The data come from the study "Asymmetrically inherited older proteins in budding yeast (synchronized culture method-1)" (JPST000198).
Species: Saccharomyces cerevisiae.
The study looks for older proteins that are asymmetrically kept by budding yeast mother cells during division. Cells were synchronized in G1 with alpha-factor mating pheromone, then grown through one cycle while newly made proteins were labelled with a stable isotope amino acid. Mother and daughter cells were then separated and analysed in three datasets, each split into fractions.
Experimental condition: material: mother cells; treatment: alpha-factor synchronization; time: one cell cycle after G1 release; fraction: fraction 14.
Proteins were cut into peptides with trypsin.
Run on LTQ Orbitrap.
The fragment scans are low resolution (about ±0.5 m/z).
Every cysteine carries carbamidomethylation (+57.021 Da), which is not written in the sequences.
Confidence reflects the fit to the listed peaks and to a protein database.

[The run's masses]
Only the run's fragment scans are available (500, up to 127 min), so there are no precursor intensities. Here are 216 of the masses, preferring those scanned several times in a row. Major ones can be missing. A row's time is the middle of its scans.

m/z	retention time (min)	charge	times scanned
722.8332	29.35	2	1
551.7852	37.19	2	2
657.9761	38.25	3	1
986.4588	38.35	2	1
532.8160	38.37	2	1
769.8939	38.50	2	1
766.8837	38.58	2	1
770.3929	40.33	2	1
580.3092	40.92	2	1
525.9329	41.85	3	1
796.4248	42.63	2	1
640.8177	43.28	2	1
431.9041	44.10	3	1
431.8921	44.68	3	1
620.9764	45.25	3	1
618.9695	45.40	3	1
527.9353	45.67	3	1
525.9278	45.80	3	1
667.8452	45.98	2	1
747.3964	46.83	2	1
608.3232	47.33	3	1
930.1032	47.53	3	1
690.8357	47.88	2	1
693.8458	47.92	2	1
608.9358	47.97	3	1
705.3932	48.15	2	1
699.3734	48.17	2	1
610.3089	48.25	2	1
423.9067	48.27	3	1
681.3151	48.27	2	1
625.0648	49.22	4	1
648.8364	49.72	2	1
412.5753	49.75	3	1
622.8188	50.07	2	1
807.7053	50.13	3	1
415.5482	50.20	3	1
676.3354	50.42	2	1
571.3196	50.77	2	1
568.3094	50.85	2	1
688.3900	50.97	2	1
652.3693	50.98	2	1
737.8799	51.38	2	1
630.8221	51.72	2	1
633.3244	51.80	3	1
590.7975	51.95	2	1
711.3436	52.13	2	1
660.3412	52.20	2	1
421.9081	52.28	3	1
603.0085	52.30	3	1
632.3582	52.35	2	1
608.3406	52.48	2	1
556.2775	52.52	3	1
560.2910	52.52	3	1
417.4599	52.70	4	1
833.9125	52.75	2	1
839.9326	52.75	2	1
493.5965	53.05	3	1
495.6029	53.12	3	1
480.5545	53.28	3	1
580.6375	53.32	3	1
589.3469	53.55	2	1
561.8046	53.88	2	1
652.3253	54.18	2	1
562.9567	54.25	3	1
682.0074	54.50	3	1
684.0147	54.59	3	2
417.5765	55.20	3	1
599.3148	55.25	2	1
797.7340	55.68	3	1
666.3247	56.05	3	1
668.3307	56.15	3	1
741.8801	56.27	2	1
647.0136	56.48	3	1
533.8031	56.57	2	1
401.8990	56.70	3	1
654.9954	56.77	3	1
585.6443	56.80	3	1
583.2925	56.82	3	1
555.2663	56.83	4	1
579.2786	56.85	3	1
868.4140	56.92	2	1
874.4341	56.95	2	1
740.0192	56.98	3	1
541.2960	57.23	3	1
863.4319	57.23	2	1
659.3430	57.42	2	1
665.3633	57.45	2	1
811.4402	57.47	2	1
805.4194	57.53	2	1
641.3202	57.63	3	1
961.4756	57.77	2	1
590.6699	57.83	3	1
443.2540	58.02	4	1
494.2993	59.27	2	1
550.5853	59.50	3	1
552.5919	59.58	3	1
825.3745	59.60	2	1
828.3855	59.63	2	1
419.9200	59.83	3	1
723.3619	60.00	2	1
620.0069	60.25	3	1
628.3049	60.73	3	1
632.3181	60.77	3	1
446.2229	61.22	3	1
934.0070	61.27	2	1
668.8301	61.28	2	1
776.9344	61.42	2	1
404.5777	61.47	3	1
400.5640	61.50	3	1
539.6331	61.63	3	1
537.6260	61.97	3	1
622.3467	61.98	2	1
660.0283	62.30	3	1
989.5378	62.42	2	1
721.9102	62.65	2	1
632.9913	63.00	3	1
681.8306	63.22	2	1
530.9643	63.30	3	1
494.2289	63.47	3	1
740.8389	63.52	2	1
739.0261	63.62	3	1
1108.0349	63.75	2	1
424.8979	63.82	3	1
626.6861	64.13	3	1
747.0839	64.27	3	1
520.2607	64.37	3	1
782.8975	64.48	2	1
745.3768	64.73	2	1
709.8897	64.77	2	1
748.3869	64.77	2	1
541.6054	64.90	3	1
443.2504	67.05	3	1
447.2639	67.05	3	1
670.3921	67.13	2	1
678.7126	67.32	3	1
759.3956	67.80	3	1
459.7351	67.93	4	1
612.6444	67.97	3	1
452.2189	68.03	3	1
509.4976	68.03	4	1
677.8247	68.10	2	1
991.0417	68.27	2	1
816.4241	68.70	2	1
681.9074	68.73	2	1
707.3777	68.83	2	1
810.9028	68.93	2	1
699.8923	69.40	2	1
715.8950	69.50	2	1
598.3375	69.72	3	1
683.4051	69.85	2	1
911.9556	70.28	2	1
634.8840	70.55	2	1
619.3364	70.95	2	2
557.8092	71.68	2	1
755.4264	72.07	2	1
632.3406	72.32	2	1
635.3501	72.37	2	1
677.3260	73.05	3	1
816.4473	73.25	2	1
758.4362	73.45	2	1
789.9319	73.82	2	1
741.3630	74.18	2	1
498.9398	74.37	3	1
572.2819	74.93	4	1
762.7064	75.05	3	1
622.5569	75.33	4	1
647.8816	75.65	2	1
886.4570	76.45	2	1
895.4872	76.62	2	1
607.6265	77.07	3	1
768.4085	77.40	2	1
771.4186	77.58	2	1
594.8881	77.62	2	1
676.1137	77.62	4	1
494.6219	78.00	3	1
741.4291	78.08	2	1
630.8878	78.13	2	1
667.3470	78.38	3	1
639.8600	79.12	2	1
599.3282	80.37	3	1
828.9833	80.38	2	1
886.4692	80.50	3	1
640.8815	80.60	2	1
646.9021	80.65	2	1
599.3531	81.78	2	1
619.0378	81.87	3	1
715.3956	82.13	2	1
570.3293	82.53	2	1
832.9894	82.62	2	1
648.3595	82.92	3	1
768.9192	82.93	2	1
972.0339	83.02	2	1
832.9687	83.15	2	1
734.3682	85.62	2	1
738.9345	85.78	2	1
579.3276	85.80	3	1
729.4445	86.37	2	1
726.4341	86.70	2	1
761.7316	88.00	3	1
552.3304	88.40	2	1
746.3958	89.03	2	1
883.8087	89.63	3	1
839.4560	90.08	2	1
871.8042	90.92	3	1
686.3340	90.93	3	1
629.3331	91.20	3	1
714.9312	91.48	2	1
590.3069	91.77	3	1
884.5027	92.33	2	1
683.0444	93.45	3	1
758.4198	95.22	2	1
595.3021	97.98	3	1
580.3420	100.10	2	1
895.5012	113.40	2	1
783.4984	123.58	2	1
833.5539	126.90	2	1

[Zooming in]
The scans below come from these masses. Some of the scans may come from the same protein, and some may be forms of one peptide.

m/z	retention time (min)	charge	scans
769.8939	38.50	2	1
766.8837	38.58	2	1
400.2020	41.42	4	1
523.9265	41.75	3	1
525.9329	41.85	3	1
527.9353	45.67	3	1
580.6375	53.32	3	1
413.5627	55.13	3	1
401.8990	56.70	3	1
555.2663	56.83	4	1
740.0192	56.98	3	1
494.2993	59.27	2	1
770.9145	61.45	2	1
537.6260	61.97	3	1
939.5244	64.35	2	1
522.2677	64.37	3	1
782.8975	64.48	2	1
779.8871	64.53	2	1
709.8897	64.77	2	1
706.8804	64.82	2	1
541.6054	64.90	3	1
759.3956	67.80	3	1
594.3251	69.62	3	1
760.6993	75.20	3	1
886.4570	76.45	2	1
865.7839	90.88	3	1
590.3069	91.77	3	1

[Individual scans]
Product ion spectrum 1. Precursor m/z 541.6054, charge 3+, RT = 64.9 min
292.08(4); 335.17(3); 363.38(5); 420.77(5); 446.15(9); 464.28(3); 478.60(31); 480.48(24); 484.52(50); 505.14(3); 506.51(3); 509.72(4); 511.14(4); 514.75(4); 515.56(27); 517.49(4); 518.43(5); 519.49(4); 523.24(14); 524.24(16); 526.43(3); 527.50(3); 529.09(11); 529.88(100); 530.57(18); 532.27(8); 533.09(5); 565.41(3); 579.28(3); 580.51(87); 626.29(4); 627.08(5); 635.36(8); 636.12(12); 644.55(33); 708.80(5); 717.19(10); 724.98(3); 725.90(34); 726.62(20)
Explained peaks: y8²⁺ 529.88, y9²⁺ 580.51, y11³⁺ 484.52, y11²⁺ 725.90, y10²⁺ 644.55, y7²⁺ 480.48, b4-H2O 446.15, b5 565.41, b4 464.28
Possible sequences: {"GDYQTVLDIYHHR[Label:13C(6)]": "50%", "something else": "50%"}
From: RNA polymerase-associated protein CTR9 (CTR9, P89105), if the peptide is right

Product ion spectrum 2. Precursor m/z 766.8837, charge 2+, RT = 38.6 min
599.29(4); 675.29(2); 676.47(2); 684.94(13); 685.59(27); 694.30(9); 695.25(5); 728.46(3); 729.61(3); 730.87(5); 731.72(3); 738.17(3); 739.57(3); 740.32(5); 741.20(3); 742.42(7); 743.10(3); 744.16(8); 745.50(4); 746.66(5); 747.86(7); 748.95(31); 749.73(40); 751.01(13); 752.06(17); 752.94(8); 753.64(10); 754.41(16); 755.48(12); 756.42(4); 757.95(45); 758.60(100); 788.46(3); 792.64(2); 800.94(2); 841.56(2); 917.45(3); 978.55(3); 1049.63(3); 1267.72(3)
Explained peaks: precursor-H2O²⁺ 757.95, b12-H2O²⁺ 684.94, y5 599.29, b8-NH3 917.45, y6 728.46, b7-NH3 788.46, y8 978.55, y11 1267.72, y9 1049.63, b6-NH3 675.29, y7 841.56
Possible sequences: {"QHAFAHIESHLDK": "99%"}
From: Elongation factor 3A (YEF3, P16521) (or a close relative)

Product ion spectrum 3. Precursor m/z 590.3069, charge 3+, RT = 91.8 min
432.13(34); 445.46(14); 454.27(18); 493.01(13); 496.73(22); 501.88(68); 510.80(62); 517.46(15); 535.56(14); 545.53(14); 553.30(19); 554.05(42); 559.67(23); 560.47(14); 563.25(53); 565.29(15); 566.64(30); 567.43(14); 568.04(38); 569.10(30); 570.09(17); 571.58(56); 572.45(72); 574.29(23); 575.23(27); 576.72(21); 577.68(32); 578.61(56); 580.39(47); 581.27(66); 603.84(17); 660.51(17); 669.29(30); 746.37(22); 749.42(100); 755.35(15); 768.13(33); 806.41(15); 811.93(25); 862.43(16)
Explained peaks: y6 749.42, b10²⁺ 510.80, y5 563.25, y4 432.13, b12²⁺ 669.29, b15²⁺ 811.93, b9²⁺ 454.27, b12-H2O²⁺ 660.51, b11²⁺ 603.84, y7 862.43, b8 806.41, b14²⁺ 755.35
Possible sequences: {"SNHLPSGLTLWMGDIK": "99%"}
From: Phosphomevalonate kinase (ERG8, P24521)

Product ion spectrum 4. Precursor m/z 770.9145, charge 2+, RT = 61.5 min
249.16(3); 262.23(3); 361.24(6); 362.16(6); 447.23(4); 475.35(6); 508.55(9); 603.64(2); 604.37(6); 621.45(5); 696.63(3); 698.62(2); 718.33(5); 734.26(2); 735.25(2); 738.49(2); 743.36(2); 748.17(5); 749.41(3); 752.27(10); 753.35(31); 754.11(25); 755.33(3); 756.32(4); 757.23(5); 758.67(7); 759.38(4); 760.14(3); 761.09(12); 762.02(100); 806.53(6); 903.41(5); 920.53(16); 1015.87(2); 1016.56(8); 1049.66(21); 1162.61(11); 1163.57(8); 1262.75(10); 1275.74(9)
Explained peaks: precursor-H2O²⁺ 762.02, y9 1049.66, y8 or b8 920.53, y10 1162.61, b11-NH3 1262.75, y4 or b9-H2O²⁺ 508.55, y11 1275.74, b9-NH3 1016.56, b3-NH3 362.16, y7 806.53, b4-NH3 475.35, b6-NH3 718.33, y2 262.23, b2-NH3 249.16
Possible sequences: {"QHLIENGQLFVSR": "99%"}
From: Translation initiation factor eIF2B subunit alpha (GCN3, P14741)

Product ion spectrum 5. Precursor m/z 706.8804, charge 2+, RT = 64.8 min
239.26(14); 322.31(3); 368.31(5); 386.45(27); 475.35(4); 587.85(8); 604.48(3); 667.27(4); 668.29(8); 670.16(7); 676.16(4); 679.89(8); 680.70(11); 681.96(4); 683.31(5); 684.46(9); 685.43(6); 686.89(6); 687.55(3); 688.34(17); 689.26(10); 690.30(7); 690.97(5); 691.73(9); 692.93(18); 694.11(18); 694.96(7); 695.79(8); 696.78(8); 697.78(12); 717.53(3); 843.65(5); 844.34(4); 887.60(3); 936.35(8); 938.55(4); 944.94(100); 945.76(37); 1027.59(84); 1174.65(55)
Explained peaks: y9 1027.59, y10 1174.65, b3 386.45, b2 239.26, precursor-H2O²⁺ 697.78, y10²⁺ 587.85, b3-H2O 368.31, y4 475.35, b8 938.55, y5 604.48, y6 717.53
Possible sequences: {"THFPNVIESQLK": "90%"}
From: Vacuolar protein sorting-associated protein 33 (VPS33, P20795)

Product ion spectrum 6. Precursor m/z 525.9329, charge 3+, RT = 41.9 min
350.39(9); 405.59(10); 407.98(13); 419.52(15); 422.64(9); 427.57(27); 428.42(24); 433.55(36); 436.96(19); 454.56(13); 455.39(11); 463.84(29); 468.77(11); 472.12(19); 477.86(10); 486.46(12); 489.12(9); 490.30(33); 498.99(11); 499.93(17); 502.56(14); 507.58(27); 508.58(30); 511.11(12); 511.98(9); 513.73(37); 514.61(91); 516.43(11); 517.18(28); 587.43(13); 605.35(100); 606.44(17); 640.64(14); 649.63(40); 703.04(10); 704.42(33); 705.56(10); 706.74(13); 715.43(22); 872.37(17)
Explained peaks: y5 605.35, y11²⁺ 649.63, y11³⁺ 433.55, y6 704.42, y4 490.30, b4 517.18, b7²⁺ 436.96, y5+i 606.44, b7 872.37, b10²⁺ 587.43, b8²⁺ 486.46, y6+i 705.56
Possible sequences: {"YDHTINQVDSLHK[Label:13C(6)]": "99%"}
From: Protein SSO1 (SSO1, P32867)

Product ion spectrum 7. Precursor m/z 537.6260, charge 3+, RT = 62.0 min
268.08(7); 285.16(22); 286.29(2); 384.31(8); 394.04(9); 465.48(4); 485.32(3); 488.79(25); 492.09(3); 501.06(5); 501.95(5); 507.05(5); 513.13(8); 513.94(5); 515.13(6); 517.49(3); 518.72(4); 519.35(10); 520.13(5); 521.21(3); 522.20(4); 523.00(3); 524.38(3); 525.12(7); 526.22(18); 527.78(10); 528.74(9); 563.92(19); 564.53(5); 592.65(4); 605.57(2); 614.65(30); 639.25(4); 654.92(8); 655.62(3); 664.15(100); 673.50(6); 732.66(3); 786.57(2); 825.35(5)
Explained peaks: y11²⁺ 664.15, y10²⁺ 614.65, y12³⁺ 488.79, b2 285.16, y9²⁺ 563.92, y6²⁺ 394.04, b11²⁺ or y11-H2O²⁺ 654.92, b3 384.31, y5 673.50, b7 825.35, b4 485.32, y6 786.57
Possible sequences: {"FHVTPQDIEQLRK": "99%"}
From: 5'-3' exoribonuclease 2 (RAT1, Q02792)

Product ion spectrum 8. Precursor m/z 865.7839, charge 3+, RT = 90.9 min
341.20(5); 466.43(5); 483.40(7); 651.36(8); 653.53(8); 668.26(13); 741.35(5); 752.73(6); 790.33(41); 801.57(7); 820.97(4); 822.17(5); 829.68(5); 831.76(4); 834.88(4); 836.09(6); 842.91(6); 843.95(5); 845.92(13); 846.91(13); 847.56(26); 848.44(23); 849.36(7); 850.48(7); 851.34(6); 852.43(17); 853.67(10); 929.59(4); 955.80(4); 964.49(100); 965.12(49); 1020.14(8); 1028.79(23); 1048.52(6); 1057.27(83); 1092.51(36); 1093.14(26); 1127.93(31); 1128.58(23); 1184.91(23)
Explained peaks: y20²⁺ 964.49, y22²⁺ 1057.27, y25³⁺ 790.33, y23²⁺ 1092.51, y24²⁺ or b12 1127.93, y25²⁺ 1184.91, y21²⁺ or b22²⁺ 1028.79, b7 668.26, b7-NH3 651.36, b5 483.40, y24³⁺ 752.73, b5-NH3 466.43, b3 341.20
Possible sequences: {"NILAAGQPTSSSSLASSLEAAVAAHNK": "90%"}
From: Glutathione transferase 3 (GTT3, P39996)

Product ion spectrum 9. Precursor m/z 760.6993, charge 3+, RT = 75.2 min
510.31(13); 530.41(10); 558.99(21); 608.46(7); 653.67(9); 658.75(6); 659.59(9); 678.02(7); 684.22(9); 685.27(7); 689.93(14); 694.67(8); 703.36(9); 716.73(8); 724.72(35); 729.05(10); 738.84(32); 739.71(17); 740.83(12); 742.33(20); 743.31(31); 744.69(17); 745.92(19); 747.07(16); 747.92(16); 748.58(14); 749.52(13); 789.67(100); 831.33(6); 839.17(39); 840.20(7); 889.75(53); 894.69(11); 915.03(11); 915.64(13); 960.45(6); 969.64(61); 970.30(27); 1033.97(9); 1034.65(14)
Explained peaks: y14²⁺ 789.67, y17²⁺ 969.64, y16²⁺ 889.75, y15²⁺ 839.17, y13²⁺ 738.84, y10²⁺ 558.99, y18³⁺ 689.93, y4 510.31, y9²⁺ 530.41, y18²⁺ 1033.97, b7 703.36, y11²⁺ 608.46, y12²⁺ 658.75, y7 831.33, y17-H2O²⁺ 960.45
Possible sequences: {"GGVECTVTCTVGDLHAITPHR": "99%"}
From: Pro-apoptotic serine protease NMA111 (NMA111, P53920)

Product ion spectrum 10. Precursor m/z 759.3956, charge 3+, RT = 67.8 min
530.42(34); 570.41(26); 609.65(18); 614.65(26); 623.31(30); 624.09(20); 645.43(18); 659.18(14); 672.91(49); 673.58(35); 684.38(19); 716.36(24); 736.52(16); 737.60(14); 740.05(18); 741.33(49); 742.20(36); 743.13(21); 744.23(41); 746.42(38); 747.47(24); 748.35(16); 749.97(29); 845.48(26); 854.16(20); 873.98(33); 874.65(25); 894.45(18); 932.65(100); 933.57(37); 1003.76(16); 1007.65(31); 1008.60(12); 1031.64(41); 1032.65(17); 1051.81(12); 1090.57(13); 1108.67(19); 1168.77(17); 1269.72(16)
Explained peaks: y8 932.65, b12²⁺ 672.91, y9 1031.64, y8+i 933.57, y4 530.42, b16²⁺ 873.98, b9 1007.65, b11²⁺ 623.31, b11-H2O²⁺ 614.65, b5 570.41, y7 845.48, b13²⁺ 716.36, y15²⁺ 854.16, b6 684.38, b10 1108.67, y5 645.43, b8 894.45, y10 1168.77, y9+i 1032.65, y18²⁺ 1003.76, y11 1269.72, b9+i 1008.60, b19²⁺ 1051.81
Possible sequences: {"NRPSDNPLITHVSSIDQLNR": "99%"}
From: Threonylcarbamoyl-AMP synthase (SUA5, P32579)

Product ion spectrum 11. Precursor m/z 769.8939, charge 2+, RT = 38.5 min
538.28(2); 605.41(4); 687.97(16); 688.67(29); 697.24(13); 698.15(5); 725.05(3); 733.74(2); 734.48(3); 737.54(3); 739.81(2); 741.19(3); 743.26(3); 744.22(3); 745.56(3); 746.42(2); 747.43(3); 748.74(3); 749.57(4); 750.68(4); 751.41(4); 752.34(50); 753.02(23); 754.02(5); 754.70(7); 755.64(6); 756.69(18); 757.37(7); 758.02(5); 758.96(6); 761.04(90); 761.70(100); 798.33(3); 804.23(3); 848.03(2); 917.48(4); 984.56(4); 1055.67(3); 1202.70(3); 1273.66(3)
Compared with scan 2, the neutral mass is about 6.02 Da heavier. Moved by the same mass: that scan's y5 to 605.41, y6 to 734.48, y8 to 984.56, y9 to 1055.67, y11 to 1273.66.
Explained peaks: precursor-H2O²⁺ 761.04, y12-H2O²⁺ 697.24, b8-NH3 917.48, y8 984.56, y5 605.41, y9 1055.67, y6 734.48, y11 1273.66, y10 1202.70, b5-NH3 538.28
Possible sequences: {"QHAFAHIESHLDK[Label:13C(6)]": "80%", "something else": "20%"}
From: Elongation factor 3A (YEF3, P16521) (or a close relative), if the peptide is right

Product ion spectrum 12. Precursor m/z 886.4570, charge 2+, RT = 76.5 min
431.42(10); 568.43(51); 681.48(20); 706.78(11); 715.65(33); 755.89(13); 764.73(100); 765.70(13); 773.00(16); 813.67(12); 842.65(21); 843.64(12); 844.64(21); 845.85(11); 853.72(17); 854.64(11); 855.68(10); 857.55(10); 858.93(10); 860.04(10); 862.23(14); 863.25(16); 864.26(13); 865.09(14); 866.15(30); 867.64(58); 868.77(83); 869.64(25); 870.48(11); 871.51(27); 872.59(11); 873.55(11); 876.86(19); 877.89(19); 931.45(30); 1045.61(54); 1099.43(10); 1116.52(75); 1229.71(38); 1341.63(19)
Explained peaks: y9 1116.52, y8 1045.61, y4 568.43, y10 1229.71, y12²⁺ 715.65, y7 931.45, y6 844.64, y5 681.48, b12 1341.63, y13²⁺ 773.00, y3 431.42
Possible sequences: {"NIDSLLANSYLHQQR": "99%"}
From: Alcohol O-acetyltransferase 2 (ATF2, P53296)

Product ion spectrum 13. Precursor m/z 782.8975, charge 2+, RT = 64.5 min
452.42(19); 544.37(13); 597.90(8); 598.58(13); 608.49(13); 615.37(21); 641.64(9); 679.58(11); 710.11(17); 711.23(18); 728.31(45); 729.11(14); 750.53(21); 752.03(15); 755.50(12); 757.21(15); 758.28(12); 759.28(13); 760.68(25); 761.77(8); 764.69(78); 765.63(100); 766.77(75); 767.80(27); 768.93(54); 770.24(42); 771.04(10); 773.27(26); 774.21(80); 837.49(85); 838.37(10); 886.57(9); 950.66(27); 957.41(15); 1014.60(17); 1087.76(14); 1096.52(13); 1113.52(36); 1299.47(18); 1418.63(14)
Explained peaks: y8 837.49, precursor-H2O²⁺ 774.21, b6 728.31, b11 1113.52, y9 950.66, b5 615.37, y7 750.53, y3 452.42, b12 1299.47, b10 1014.60, b9 957.41, y10 1087.76, y10²⁺ 544.37, y5 608.49, y6 679.58, y8+i 838.37, b8 886.57
Possible sequences: {"CTTDHISAAGVWLK[Label:13C(6)]": "99%"}
From: Homocitrate dehydratase, mitochondrial (ACO2, P39533)

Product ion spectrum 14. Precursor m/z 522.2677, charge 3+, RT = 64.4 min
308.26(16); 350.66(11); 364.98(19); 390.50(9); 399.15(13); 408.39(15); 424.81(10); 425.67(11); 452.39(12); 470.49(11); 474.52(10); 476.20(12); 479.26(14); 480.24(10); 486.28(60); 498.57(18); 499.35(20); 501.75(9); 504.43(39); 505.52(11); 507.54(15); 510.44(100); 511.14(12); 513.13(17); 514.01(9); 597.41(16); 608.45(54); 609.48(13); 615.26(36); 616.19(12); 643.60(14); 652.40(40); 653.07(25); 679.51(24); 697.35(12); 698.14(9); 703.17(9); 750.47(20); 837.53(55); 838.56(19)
Same neutral mass as scan 13, at another charge and at about the same time. The peaks in common include that scan's b5, y3, y5, y6, y7 and y8.
Explained peaks: y8 837.53, y5 608.45, y12²⁺ 652.40, b5 615.26, y6 679.51, y7 750.47, y8+i 838.56, b6²⁺ 364.98, b5²⁺ 308.26, b7²⁺ 408.39, b9²⁺ 479.26, y5+i 609.48, b5+i 616.19, y3 452.39, y13²⁺ 703.17
Possible sequences: {"CTTDHISAAGVWLK[Label:13C(6)]": "99%"}
From: Homocitrate dehydratase, mitochondrial (ACO2, P39533)

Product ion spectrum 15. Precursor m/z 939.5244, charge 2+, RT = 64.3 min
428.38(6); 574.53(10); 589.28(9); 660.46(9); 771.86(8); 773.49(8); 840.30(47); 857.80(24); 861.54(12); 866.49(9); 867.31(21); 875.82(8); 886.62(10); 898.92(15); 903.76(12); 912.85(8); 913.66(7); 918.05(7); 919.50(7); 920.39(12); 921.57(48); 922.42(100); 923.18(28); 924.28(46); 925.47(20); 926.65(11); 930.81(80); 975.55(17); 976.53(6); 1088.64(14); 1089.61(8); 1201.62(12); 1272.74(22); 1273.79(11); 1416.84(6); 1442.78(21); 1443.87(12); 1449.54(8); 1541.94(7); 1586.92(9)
Explained peaks: precursor-H2O²⁺ 930.81, y16²⁺ 840.30, y12 1272.74, y14 1442.78, y9 975.55, y10 1088.64, y14+i 1443.87, b9 903.76, y8 861.54, y11 1201.62, y12+i 1273.79, b9-NH3 886.62, y5 574.53, b7-NH3 660.46, b6-NH3 589.28, b17²⁺ or y17-H2O²⁺ 866.49, b16-NH3 1586.92, b8-NH3 773.49, y15²⁺ 771.86, y17²⁺ 875.82, y10+i 1089.61, y15 1541.94, y4-NH3 428.38, y9+i 976.53, b14-NH3 1416.84
Possible sequences: {"QAHVGIALLNGTEEGLKK": "99%"}
From: Endoplasmic reticulum transmembrane helix translocase (SPF1, P39986)

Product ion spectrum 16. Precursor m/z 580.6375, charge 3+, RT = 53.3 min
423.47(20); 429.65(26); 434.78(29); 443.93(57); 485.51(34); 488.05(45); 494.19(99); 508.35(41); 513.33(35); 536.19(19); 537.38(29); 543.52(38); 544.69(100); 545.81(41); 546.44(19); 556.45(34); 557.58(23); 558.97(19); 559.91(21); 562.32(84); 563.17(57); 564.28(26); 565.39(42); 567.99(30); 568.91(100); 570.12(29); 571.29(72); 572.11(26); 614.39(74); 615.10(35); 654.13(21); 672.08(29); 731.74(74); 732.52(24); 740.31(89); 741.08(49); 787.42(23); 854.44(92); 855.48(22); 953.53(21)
Explained peaks: b8²⁺ or y12³⁺ 494.19, y7 854.44, y12²⁺ 740.31, y10²⁺ 614.39, b7²⁺ 443.93, b4 513.33, y11²⁺ 672.08, b7-H2O²⁺ 434.78, b6 787.42, y7+i 855.48, y8 953.53, y5 654.13
Possible sequences: {"IFHDHHVTVEQLMK[Label:13C(6)]": "99%"}
From: Mitochondrial protein import protein ZIM17 (ZIM17, P42844)

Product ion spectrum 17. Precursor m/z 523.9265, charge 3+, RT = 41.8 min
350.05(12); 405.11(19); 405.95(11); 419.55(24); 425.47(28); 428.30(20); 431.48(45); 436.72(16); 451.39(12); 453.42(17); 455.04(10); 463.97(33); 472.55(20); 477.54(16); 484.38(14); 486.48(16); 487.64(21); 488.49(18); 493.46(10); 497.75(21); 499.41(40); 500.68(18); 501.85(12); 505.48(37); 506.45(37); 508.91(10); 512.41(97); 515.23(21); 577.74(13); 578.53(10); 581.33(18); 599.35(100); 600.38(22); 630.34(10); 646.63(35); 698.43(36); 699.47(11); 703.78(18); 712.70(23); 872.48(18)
Against scan 6, the neutral mass is about 6.02 Da lighter. The peaks in common include scan 6's b7, b7²⁺ and b8²⁺. Moved by the same mass, divided by the ion's charge: that scan's y4 to 484.38, y5 to 599.35, y6 to 698.43, y11²⁺ to 646.63, y11³⁺ to 431.48.
Explained peaks: y5 599.35, y11³⁺ 431.48, y6 698.43, y11²⁺ 646.63, b12²⁺ 712.70, y5+i 600.38, b7 872.48, y5-H2O 581.33, b8²⁺ 486.48, b7²⁺ 436.72, y4 484.38, y6²⁺ 350.05, y6+i 699.47, b5 630.34
Possible sequences: {"YDHTINQVDSLHK": "99%"}
From: Protein SSO1 (SSO1, P32867)

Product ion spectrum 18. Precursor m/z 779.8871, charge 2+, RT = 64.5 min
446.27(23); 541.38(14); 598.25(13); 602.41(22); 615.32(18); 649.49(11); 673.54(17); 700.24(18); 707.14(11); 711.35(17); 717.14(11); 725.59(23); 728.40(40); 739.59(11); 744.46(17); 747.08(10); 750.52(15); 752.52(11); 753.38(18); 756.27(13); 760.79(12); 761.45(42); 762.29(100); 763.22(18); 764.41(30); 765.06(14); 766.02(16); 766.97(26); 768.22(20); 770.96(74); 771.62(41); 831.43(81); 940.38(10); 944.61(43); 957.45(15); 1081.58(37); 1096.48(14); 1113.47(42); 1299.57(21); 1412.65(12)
Against scan 13, this peptide measures about 6.02 Da lighter. Recurring here: scan 13's b5, b6, b9, b11 and b12. Shifted by that mass: scan 13's y3 to 446.27, y5 to 602.41, y6 to 673.54, y7 to 744.46, y8 to 831.43.
Explained peaks: y8 831.43, precursor-H2O²⁺ 770.96, y9 944.61, b11 1113.47, b6 728.40, y10 1081.58, y3 446.27, y5 602.41, b12 1299.57, a6 or y13²⁺ 700.24, b5 615.32, y6 673.54, y7 744.46, b9 957.45, y10²⁺ 541.38, b13 1412.65, y12²⁺ 649.49, b13²⁺ 707.14
Possible sequences: {"CTTDHISAAGVWLK": "99%"}
From: Homocitrate dehydratase, mitochondrial (ACO2, P39533)

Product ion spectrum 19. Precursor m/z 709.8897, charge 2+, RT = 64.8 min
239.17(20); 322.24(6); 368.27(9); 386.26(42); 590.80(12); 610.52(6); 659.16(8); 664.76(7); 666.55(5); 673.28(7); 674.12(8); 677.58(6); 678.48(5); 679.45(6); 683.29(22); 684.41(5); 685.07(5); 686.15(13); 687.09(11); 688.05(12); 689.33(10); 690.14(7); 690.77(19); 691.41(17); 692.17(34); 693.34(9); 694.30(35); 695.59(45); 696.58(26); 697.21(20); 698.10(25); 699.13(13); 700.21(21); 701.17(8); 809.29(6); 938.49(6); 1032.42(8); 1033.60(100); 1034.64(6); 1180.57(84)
Against scan 5, the neutral mass is about 6.02 Da heavier. Shared peaks include scan 5's b2, b3 and b8. Shifted by that mass, divided by the ion's charge: that scan's y5 to 610.52, y9 to 1033.60, y10 to 1180.57, y10²⁺ to 590.80.
Explained peaks: y9 1033.60, y10 1180.57, b3 386.26, b2 239.17, y10²⁺ 590.80, b3-H2O 368.27, b6-NH3 679.45, y5 610.52, y9+i 1034.64, b8 938.49
Possible sequences: {"THFPNVIESQLK[Label:13C(6)]": "99%"}
From: Vacuolar protein sorting-associated protein 33 (VPS33, P20795)

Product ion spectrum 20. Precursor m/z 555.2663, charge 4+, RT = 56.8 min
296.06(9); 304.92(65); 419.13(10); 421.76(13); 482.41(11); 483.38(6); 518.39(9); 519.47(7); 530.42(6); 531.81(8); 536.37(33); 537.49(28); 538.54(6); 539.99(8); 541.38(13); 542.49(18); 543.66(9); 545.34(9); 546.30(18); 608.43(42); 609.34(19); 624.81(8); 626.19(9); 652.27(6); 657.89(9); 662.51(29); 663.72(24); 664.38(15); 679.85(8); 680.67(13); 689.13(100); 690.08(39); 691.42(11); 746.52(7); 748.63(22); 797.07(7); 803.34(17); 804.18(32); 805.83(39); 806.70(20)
Explained peaks: -
Possible sequences: no peptide assigned

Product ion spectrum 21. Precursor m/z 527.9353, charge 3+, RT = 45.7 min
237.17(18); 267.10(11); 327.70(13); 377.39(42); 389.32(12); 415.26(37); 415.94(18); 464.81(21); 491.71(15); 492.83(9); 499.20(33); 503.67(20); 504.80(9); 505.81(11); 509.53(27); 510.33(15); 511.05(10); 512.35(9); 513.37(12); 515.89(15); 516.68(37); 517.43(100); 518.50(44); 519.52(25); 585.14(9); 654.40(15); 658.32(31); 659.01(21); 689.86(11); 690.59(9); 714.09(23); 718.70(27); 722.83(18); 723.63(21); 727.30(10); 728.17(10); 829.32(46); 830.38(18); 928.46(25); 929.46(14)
Explained peaks: y5 517.43, b6 829.32, y5+i 518.50, y7²⁺ 377.39, b6²⁺ 415.26, y5-H2O 499.20, y11²⁺ 658.32, b7 928.46, y12-H2O²⁺ or b5 714.09, b7²⁺ 464.81, y9²⁺ 503.67, b6+i 830.38, y12²⁺ 722.83, y6 654.40, b7+i 929.46, y6²⁺ 327.70, b2 267.10, y10²⁺ 585.14
Possible sequences: {"HEFYHDVHPPLGK[Label:13C(6)]": "99%"}
From: Dolichyl-phosphate-mannose--protein mannosyltransferase 2 (PMT2, P31382) (or a close relative)

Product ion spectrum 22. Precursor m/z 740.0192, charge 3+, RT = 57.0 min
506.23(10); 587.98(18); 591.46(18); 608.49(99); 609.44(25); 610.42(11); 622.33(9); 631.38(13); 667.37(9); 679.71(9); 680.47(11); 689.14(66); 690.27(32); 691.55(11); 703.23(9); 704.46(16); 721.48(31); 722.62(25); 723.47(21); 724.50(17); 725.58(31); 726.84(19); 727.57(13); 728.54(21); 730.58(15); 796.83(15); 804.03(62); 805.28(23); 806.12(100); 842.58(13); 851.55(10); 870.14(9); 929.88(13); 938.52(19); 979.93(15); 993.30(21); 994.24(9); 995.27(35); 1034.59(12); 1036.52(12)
Explained peaks: b11²⁺ 689.14, y16²⁺ 995.27, y15²⁺ 938.52, b9²⁺ 587.98, b6 704.46, y7 or b14-H2O²⁺ 842.58, b10²⁺ 631.38, b14²⁺ or b7 851.55, y14²⁺ 870.14
Possible sequences: {"TQIHSHFCYSDLDPNHIK[Label:13C(6)]": "99%"}
From: 5-methyltetrahydropteroyltriglutamate--homocysteine methyltransferase (MET6, P05694)

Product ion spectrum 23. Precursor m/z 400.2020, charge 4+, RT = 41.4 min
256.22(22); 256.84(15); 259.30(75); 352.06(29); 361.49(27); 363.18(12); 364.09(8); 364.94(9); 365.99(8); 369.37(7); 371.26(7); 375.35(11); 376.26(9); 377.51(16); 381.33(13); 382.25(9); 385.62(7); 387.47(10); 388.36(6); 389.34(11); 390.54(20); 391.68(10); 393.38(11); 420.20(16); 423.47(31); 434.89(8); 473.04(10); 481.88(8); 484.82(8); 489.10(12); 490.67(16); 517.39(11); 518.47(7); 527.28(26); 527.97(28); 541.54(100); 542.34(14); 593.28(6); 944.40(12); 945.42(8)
Explained peaks: b8²⁺ 541.54, y5²⁺ 259.30, b6²⁺ 423.47, b8³⁺ 361.49, y10³⁺ 390.54, y7²⁺ 377.51, y4 420.20, b7 944.40, y5 517.39, b7²⁺ 473.04, y8²⁺ 434.89, b7+i 945.42, b4 593.28
Possible sequences: {"HEYYHDVHPPLGK[Label:13C(6)]": "99%"}
From: Dolichyl-phosphate-mannose--protein mannosyltransferase 6 (PMT6, P42934)

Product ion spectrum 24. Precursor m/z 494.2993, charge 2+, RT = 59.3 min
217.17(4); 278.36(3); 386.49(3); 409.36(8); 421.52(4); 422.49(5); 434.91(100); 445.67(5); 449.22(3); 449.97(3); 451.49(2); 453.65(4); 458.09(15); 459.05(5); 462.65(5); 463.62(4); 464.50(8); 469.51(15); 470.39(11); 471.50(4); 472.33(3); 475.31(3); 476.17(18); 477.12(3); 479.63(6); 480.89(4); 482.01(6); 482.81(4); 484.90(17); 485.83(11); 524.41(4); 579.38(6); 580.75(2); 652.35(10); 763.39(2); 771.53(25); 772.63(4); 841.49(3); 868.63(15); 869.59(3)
Explained peaks: -
Possible sequences: no reliable match

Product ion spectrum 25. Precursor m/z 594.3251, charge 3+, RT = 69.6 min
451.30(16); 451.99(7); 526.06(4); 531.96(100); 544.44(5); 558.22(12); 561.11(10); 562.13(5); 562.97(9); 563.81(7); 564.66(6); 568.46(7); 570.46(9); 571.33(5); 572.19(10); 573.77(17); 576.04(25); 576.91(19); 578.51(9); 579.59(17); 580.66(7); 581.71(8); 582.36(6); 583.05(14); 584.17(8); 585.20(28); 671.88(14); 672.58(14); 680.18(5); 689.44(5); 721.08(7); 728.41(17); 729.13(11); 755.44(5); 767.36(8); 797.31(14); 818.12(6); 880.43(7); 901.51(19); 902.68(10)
Explained peaks: y13³⁺ 531.96, y7 901.51, y12²⁺ 728.41, y7²⁺ 451.30, y11²⁺ 671.88, y13²⁺ 797.31, y9²⁺ 572.19, y7+i 902.68, y4 561.11, b7 767.36, b8 880.43, b14²⁺ 818.12, y4+i 562.13, y5 689.44
Possible sequences: {"TSHLSLQIPDKEVWK": "99%"}
From: Mannosyl-oligosaccharide glucosidase (CWH41, P53008)

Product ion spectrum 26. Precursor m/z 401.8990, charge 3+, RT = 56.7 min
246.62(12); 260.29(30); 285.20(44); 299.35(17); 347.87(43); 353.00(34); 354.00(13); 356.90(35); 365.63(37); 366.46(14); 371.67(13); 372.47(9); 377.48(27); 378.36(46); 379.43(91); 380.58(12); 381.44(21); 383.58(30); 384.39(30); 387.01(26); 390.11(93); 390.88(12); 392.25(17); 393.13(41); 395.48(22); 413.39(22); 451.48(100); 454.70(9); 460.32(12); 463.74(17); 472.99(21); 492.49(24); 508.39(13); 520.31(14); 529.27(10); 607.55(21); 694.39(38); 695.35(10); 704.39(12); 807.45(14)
Explained peaks: y3 379.43, b2 285.20, b7-H2O²⁺ 347.87, b7²⁺ 356.90, y10³⁺ 353.00, y7²⁺ 383.58, y4 492.49, b8²⁺ 413.39, y5 607.55, b6²⁺ 299.35, b8-H2O 807.45, y3+i 380.58, y9²⁺ 460.32, y10²⁺ 529.27
Possible sequences: {"FHPGGTDILIK[Label:13C(6)]": "50%", "FHPGGTDILLK[Label:13C(6)]": "50%"}
The sequence fits with Ile and with Leu.
From: Increased recombination centers protein 21 (IRC21, Q04772)

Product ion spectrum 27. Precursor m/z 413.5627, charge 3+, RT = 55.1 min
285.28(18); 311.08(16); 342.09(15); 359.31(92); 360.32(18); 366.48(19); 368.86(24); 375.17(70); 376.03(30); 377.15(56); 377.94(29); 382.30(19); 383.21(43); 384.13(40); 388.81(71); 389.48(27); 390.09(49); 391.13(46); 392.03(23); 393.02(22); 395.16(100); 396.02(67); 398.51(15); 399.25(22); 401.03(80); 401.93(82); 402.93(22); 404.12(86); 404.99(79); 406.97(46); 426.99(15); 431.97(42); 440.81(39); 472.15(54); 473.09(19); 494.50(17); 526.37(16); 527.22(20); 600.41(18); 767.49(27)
Against scan 25, the neutral mass is about 542.29 Da lighter. Recurring here: that scan's b7. Shifted by that mass, divided by the ion's charge: scan 25's y7 to 359.31 (y3 here), y11²⁺ to 401.03 (y7²⁺ here).
Explained peaks: y3 359.31, y7²⁺ 401.03, y4 472.15, b8²⁺ 440.81, b7 767.49, y4+i 473.09, y3+i 360.32, y5 600.41, b5 526.37
Possible sequences: {"TSHLSLQIPDK": "98%"}
From: Mannosyl-oligosaccharide glucosidase (CWH41, P53008)

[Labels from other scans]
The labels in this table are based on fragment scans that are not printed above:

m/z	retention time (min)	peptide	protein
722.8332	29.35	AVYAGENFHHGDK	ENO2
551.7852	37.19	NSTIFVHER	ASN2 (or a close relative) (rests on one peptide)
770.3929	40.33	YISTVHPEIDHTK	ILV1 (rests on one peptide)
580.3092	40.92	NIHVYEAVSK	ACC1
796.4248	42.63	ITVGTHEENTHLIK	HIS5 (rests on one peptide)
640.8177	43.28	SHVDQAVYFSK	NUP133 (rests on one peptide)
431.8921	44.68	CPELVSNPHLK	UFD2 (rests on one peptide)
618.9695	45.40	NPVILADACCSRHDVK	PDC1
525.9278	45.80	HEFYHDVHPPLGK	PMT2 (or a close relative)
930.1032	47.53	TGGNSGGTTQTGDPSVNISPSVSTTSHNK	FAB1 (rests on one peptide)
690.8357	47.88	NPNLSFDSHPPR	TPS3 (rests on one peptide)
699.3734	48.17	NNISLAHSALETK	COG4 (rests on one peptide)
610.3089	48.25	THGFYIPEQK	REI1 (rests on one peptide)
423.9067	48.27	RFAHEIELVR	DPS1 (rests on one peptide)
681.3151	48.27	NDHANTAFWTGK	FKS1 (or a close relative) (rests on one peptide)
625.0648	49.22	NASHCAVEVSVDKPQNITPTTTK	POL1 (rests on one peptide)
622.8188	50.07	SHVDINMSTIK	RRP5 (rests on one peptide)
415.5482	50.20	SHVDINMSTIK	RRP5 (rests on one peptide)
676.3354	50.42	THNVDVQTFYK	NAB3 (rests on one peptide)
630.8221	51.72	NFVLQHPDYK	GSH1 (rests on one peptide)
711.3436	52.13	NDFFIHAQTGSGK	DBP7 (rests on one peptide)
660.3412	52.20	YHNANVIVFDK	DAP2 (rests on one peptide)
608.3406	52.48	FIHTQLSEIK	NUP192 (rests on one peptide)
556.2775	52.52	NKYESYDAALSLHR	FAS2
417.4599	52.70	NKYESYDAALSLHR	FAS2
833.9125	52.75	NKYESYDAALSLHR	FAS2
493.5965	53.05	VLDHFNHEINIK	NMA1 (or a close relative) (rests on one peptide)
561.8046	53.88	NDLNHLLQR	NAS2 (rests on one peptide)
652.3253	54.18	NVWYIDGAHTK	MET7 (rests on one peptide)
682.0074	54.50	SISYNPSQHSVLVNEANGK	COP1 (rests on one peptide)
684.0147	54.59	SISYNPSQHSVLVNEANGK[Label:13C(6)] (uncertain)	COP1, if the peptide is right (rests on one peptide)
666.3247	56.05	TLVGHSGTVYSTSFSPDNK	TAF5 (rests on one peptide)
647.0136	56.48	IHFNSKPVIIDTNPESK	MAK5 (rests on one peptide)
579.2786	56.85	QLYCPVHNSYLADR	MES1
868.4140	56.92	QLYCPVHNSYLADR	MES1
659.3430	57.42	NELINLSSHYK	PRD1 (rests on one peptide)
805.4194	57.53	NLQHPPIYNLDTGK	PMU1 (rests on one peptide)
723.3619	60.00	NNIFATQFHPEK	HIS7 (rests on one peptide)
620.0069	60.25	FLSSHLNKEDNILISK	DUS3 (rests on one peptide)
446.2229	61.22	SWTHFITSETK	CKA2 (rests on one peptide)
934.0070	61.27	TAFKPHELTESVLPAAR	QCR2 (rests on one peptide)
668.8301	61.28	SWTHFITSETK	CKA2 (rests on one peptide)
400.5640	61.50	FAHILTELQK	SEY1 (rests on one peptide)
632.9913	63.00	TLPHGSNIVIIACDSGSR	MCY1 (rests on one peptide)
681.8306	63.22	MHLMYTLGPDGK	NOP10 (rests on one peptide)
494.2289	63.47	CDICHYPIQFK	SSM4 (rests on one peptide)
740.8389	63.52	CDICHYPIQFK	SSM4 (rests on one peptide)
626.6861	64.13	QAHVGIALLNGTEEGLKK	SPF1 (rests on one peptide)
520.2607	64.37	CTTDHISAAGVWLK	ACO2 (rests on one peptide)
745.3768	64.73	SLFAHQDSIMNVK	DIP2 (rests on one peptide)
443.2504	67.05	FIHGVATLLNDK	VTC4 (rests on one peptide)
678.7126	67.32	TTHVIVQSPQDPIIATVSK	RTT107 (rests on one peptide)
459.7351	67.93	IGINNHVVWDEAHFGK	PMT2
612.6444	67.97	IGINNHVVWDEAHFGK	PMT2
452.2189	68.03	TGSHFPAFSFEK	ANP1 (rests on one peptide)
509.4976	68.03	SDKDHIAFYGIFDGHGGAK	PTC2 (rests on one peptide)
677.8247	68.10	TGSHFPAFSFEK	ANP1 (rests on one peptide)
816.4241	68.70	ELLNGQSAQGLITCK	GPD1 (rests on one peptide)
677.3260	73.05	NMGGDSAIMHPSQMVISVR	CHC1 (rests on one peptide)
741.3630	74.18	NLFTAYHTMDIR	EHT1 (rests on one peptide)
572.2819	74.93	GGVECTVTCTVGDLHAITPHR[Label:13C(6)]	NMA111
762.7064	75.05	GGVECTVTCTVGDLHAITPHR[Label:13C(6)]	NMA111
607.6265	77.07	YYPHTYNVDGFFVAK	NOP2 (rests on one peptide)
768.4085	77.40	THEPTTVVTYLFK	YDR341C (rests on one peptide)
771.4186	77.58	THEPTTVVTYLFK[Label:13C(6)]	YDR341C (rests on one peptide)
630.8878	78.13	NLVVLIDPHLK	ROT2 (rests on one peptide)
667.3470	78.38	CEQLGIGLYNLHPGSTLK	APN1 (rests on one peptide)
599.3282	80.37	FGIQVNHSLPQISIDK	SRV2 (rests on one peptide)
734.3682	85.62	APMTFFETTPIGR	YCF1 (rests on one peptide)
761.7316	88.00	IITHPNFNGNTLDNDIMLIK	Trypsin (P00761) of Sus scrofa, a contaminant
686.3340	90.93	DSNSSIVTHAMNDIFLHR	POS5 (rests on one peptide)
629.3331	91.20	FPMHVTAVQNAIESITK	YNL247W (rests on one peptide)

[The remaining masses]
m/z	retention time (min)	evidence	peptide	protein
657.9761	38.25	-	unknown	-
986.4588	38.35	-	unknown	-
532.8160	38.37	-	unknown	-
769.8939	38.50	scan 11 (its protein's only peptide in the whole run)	QHAFAHIESHLDK[Label:13C(6)] (uncertain)	YEF3 (or a close relative), if the peptide is right (rests on one peptide)
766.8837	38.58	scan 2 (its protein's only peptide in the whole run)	QHAFAHIESHLDK	YEF3 (or a close relative) (rests on one peptide)
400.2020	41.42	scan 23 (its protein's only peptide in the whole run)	HEYYHDVHPPLGK[Label:13C(6)]	PMT6 (rests on one peptide)
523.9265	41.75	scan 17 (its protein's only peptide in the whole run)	YDHTINQVDSLHK	SSO1 (rests on one peptide)
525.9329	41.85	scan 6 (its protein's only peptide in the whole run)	YDHTINQVDSLHK[Label:13C(6)]	SSO1 (rests on one peptide)
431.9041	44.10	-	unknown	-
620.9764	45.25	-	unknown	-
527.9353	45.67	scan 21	HEFYHDVHPPLGK[Label:13C(6)]	PMT2 (or a close relative)
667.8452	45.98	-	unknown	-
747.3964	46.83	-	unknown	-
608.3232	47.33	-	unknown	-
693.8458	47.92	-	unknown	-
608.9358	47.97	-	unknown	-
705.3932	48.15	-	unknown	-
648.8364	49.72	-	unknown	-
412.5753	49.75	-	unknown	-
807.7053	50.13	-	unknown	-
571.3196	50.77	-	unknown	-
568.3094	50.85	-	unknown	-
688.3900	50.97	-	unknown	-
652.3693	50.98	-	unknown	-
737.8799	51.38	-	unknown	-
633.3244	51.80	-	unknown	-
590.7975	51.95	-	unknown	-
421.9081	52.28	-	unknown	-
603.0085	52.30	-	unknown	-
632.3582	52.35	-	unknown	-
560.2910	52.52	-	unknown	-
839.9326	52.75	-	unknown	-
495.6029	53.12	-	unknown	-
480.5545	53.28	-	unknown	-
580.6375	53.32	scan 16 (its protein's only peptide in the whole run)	IFHDHHVTVEQLMK[Label:13C(6)]	ZIM17 (rests on one peptide)
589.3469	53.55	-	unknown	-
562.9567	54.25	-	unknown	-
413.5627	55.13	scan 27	TSHLSLQIPDK	CWH41
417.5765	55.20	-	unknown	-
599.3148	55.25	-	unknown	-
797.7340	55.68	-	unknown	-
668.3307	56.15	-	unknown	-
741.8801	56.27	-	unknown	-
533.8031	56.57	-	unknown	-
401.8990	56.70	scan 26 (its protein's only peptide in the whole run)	FHPGGTDILIK[Label:13C(6)] (I or L uncertain)	IRC21 (rests on one peptide)
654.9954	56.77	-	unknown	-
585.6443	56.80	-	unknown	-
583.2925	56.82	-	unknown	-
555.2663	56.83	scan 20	unknown	-
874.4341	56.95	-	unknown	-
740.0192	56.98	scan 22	TQIHSHFCYSDLDPNHIK[Label:13C(6)]	MET6
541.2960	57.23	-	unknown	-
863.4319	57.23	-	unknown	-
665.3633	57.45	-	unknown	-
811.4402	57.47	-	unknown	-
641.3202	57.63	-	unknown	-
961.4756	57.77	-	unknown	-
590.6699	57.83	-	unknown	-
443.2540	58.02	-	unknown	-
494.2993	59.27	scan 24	unknown	-
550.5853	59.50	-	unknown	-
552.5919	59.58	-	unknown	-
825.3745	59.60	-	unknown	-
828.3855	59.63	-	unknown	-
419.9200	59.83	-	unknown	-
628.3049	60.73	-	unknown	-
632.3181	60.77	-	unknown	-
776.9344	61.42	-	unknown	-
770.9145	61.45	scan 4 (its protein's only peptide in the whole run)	QHLIENGQLFVSR	GCN3 (rests on one peptide)
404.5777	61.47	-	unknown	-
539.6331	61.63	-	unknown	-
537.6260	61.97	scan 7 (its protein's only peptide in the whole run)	FHVTPQDIEQLRK	RAT1 (rests on one peptide)
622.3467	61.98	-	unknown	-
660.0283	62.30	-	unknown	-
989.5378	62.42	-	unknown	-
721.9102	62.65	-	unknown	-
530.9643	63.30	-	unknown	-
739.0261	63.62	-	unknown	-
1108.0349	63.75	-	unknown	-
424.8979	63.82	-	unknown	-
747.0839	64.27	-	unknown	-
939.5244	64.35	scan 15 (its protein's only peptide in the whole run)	QAHVGIALLNGTEEGLKK	SPF1 (rests on one peptide)
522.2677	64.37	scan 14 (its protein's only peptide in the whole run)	CTTDHISAAGVWLK[Label:13C(6)]	ACO2 (rests on one peptide)
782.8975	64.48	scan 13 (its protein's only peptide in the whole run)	CTTDHISAAGVWLK[Label:13C(6)]	ACO2 (rests on one peptide)
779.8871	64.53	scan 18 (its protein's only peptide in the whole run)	CTTDHISAAGVWLK	ACO2 (rests on one peptide)
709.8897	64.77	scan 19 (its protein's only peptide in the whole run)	THFPNVIESQLK[Label:13C(6)]	VPS33 (rests on one peptide)
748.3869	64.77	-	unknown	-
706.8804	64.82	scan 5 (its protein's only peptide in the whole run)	THFPNVIESQLK	VPS33 (rests on one peptide)
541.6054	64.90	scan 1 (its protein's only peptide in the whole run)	GDYQTVLDIYHHR[Label:13C(6)] (uncertain)	CTR9, if the peptide is right (rests on one peptide)
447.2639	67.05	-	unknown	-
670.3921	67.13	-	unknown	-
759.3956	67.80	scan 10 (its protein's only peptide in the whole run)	NRPSDNPLITHVSSIDQLNR	SUA5 (rests on one peptide)
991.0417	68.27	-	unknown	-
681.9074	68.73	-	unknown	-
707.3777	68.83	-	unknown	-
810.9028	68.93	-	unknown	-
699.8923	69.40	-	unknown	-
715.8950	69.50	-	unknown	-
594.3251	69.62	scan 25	TSHLSLQIPDKEVWK	CWH41
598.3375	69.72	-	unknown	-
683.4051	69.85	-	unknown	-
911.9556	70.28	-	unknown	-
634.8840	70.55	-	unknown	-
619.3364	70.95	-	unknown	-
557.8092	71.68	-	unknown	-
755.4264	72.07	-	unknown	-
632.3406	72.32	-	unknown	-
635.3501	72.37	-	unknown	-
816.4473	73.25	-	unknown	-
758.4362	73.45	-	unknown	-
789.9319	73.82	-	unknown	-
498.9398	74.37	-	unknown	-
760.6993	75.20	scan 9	GGVECTVTCTVGDLHAITPHR	NMA111
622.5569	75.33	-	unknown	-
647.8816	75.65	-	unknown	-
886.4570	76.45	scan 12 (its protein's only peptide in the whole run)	NIDSLLANSYLHQQR	ATF2 (rests on one peptide)
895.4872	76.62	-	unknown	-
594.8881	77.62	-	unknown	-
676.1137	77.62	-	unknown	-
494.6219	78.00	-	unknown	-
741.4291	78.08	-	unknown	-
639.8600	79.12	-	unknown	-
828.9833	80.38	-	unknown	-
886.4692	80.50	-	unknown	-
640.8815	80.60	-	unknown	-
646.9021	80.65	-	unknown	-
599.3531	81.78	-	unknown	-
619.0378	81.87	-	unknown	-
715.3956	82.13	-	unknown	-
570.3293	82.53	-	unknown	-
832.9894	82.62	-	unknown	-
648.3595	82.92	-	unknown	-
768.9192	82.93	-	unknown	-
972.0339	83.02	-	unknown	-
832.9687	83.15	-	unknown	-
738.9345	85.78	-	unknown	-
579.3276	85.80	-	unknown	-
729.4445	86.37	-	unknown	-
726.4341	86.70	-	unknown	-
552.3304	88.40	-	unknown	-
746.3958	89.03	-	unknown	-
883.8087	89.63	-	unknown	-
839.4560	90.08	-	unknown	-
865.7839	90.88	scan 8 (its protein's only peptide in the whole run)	NILAAGQPTSSSSLASSLEAAVAAHNK	GTT3 (rests on one peptide)
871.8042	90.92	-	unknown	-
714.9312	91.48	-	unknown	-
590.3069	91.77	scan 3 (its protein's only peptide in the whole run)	SNHLPSGLTLWMGDIK	ERG8 (rests on one peptide)
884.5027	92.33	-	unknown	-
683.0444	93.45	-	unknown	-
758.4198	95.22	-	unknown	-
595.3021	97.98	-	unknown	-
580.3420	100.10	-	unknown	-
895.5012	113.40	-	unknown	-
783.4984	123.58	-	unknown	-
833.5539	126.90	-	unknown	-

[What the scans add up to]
- Scans 25 and 27: 2 peptides of Mannosyl-oligosaccharide glucosidase (CWH41, P53008). These scans cover residues 226-240 of its 833 residues.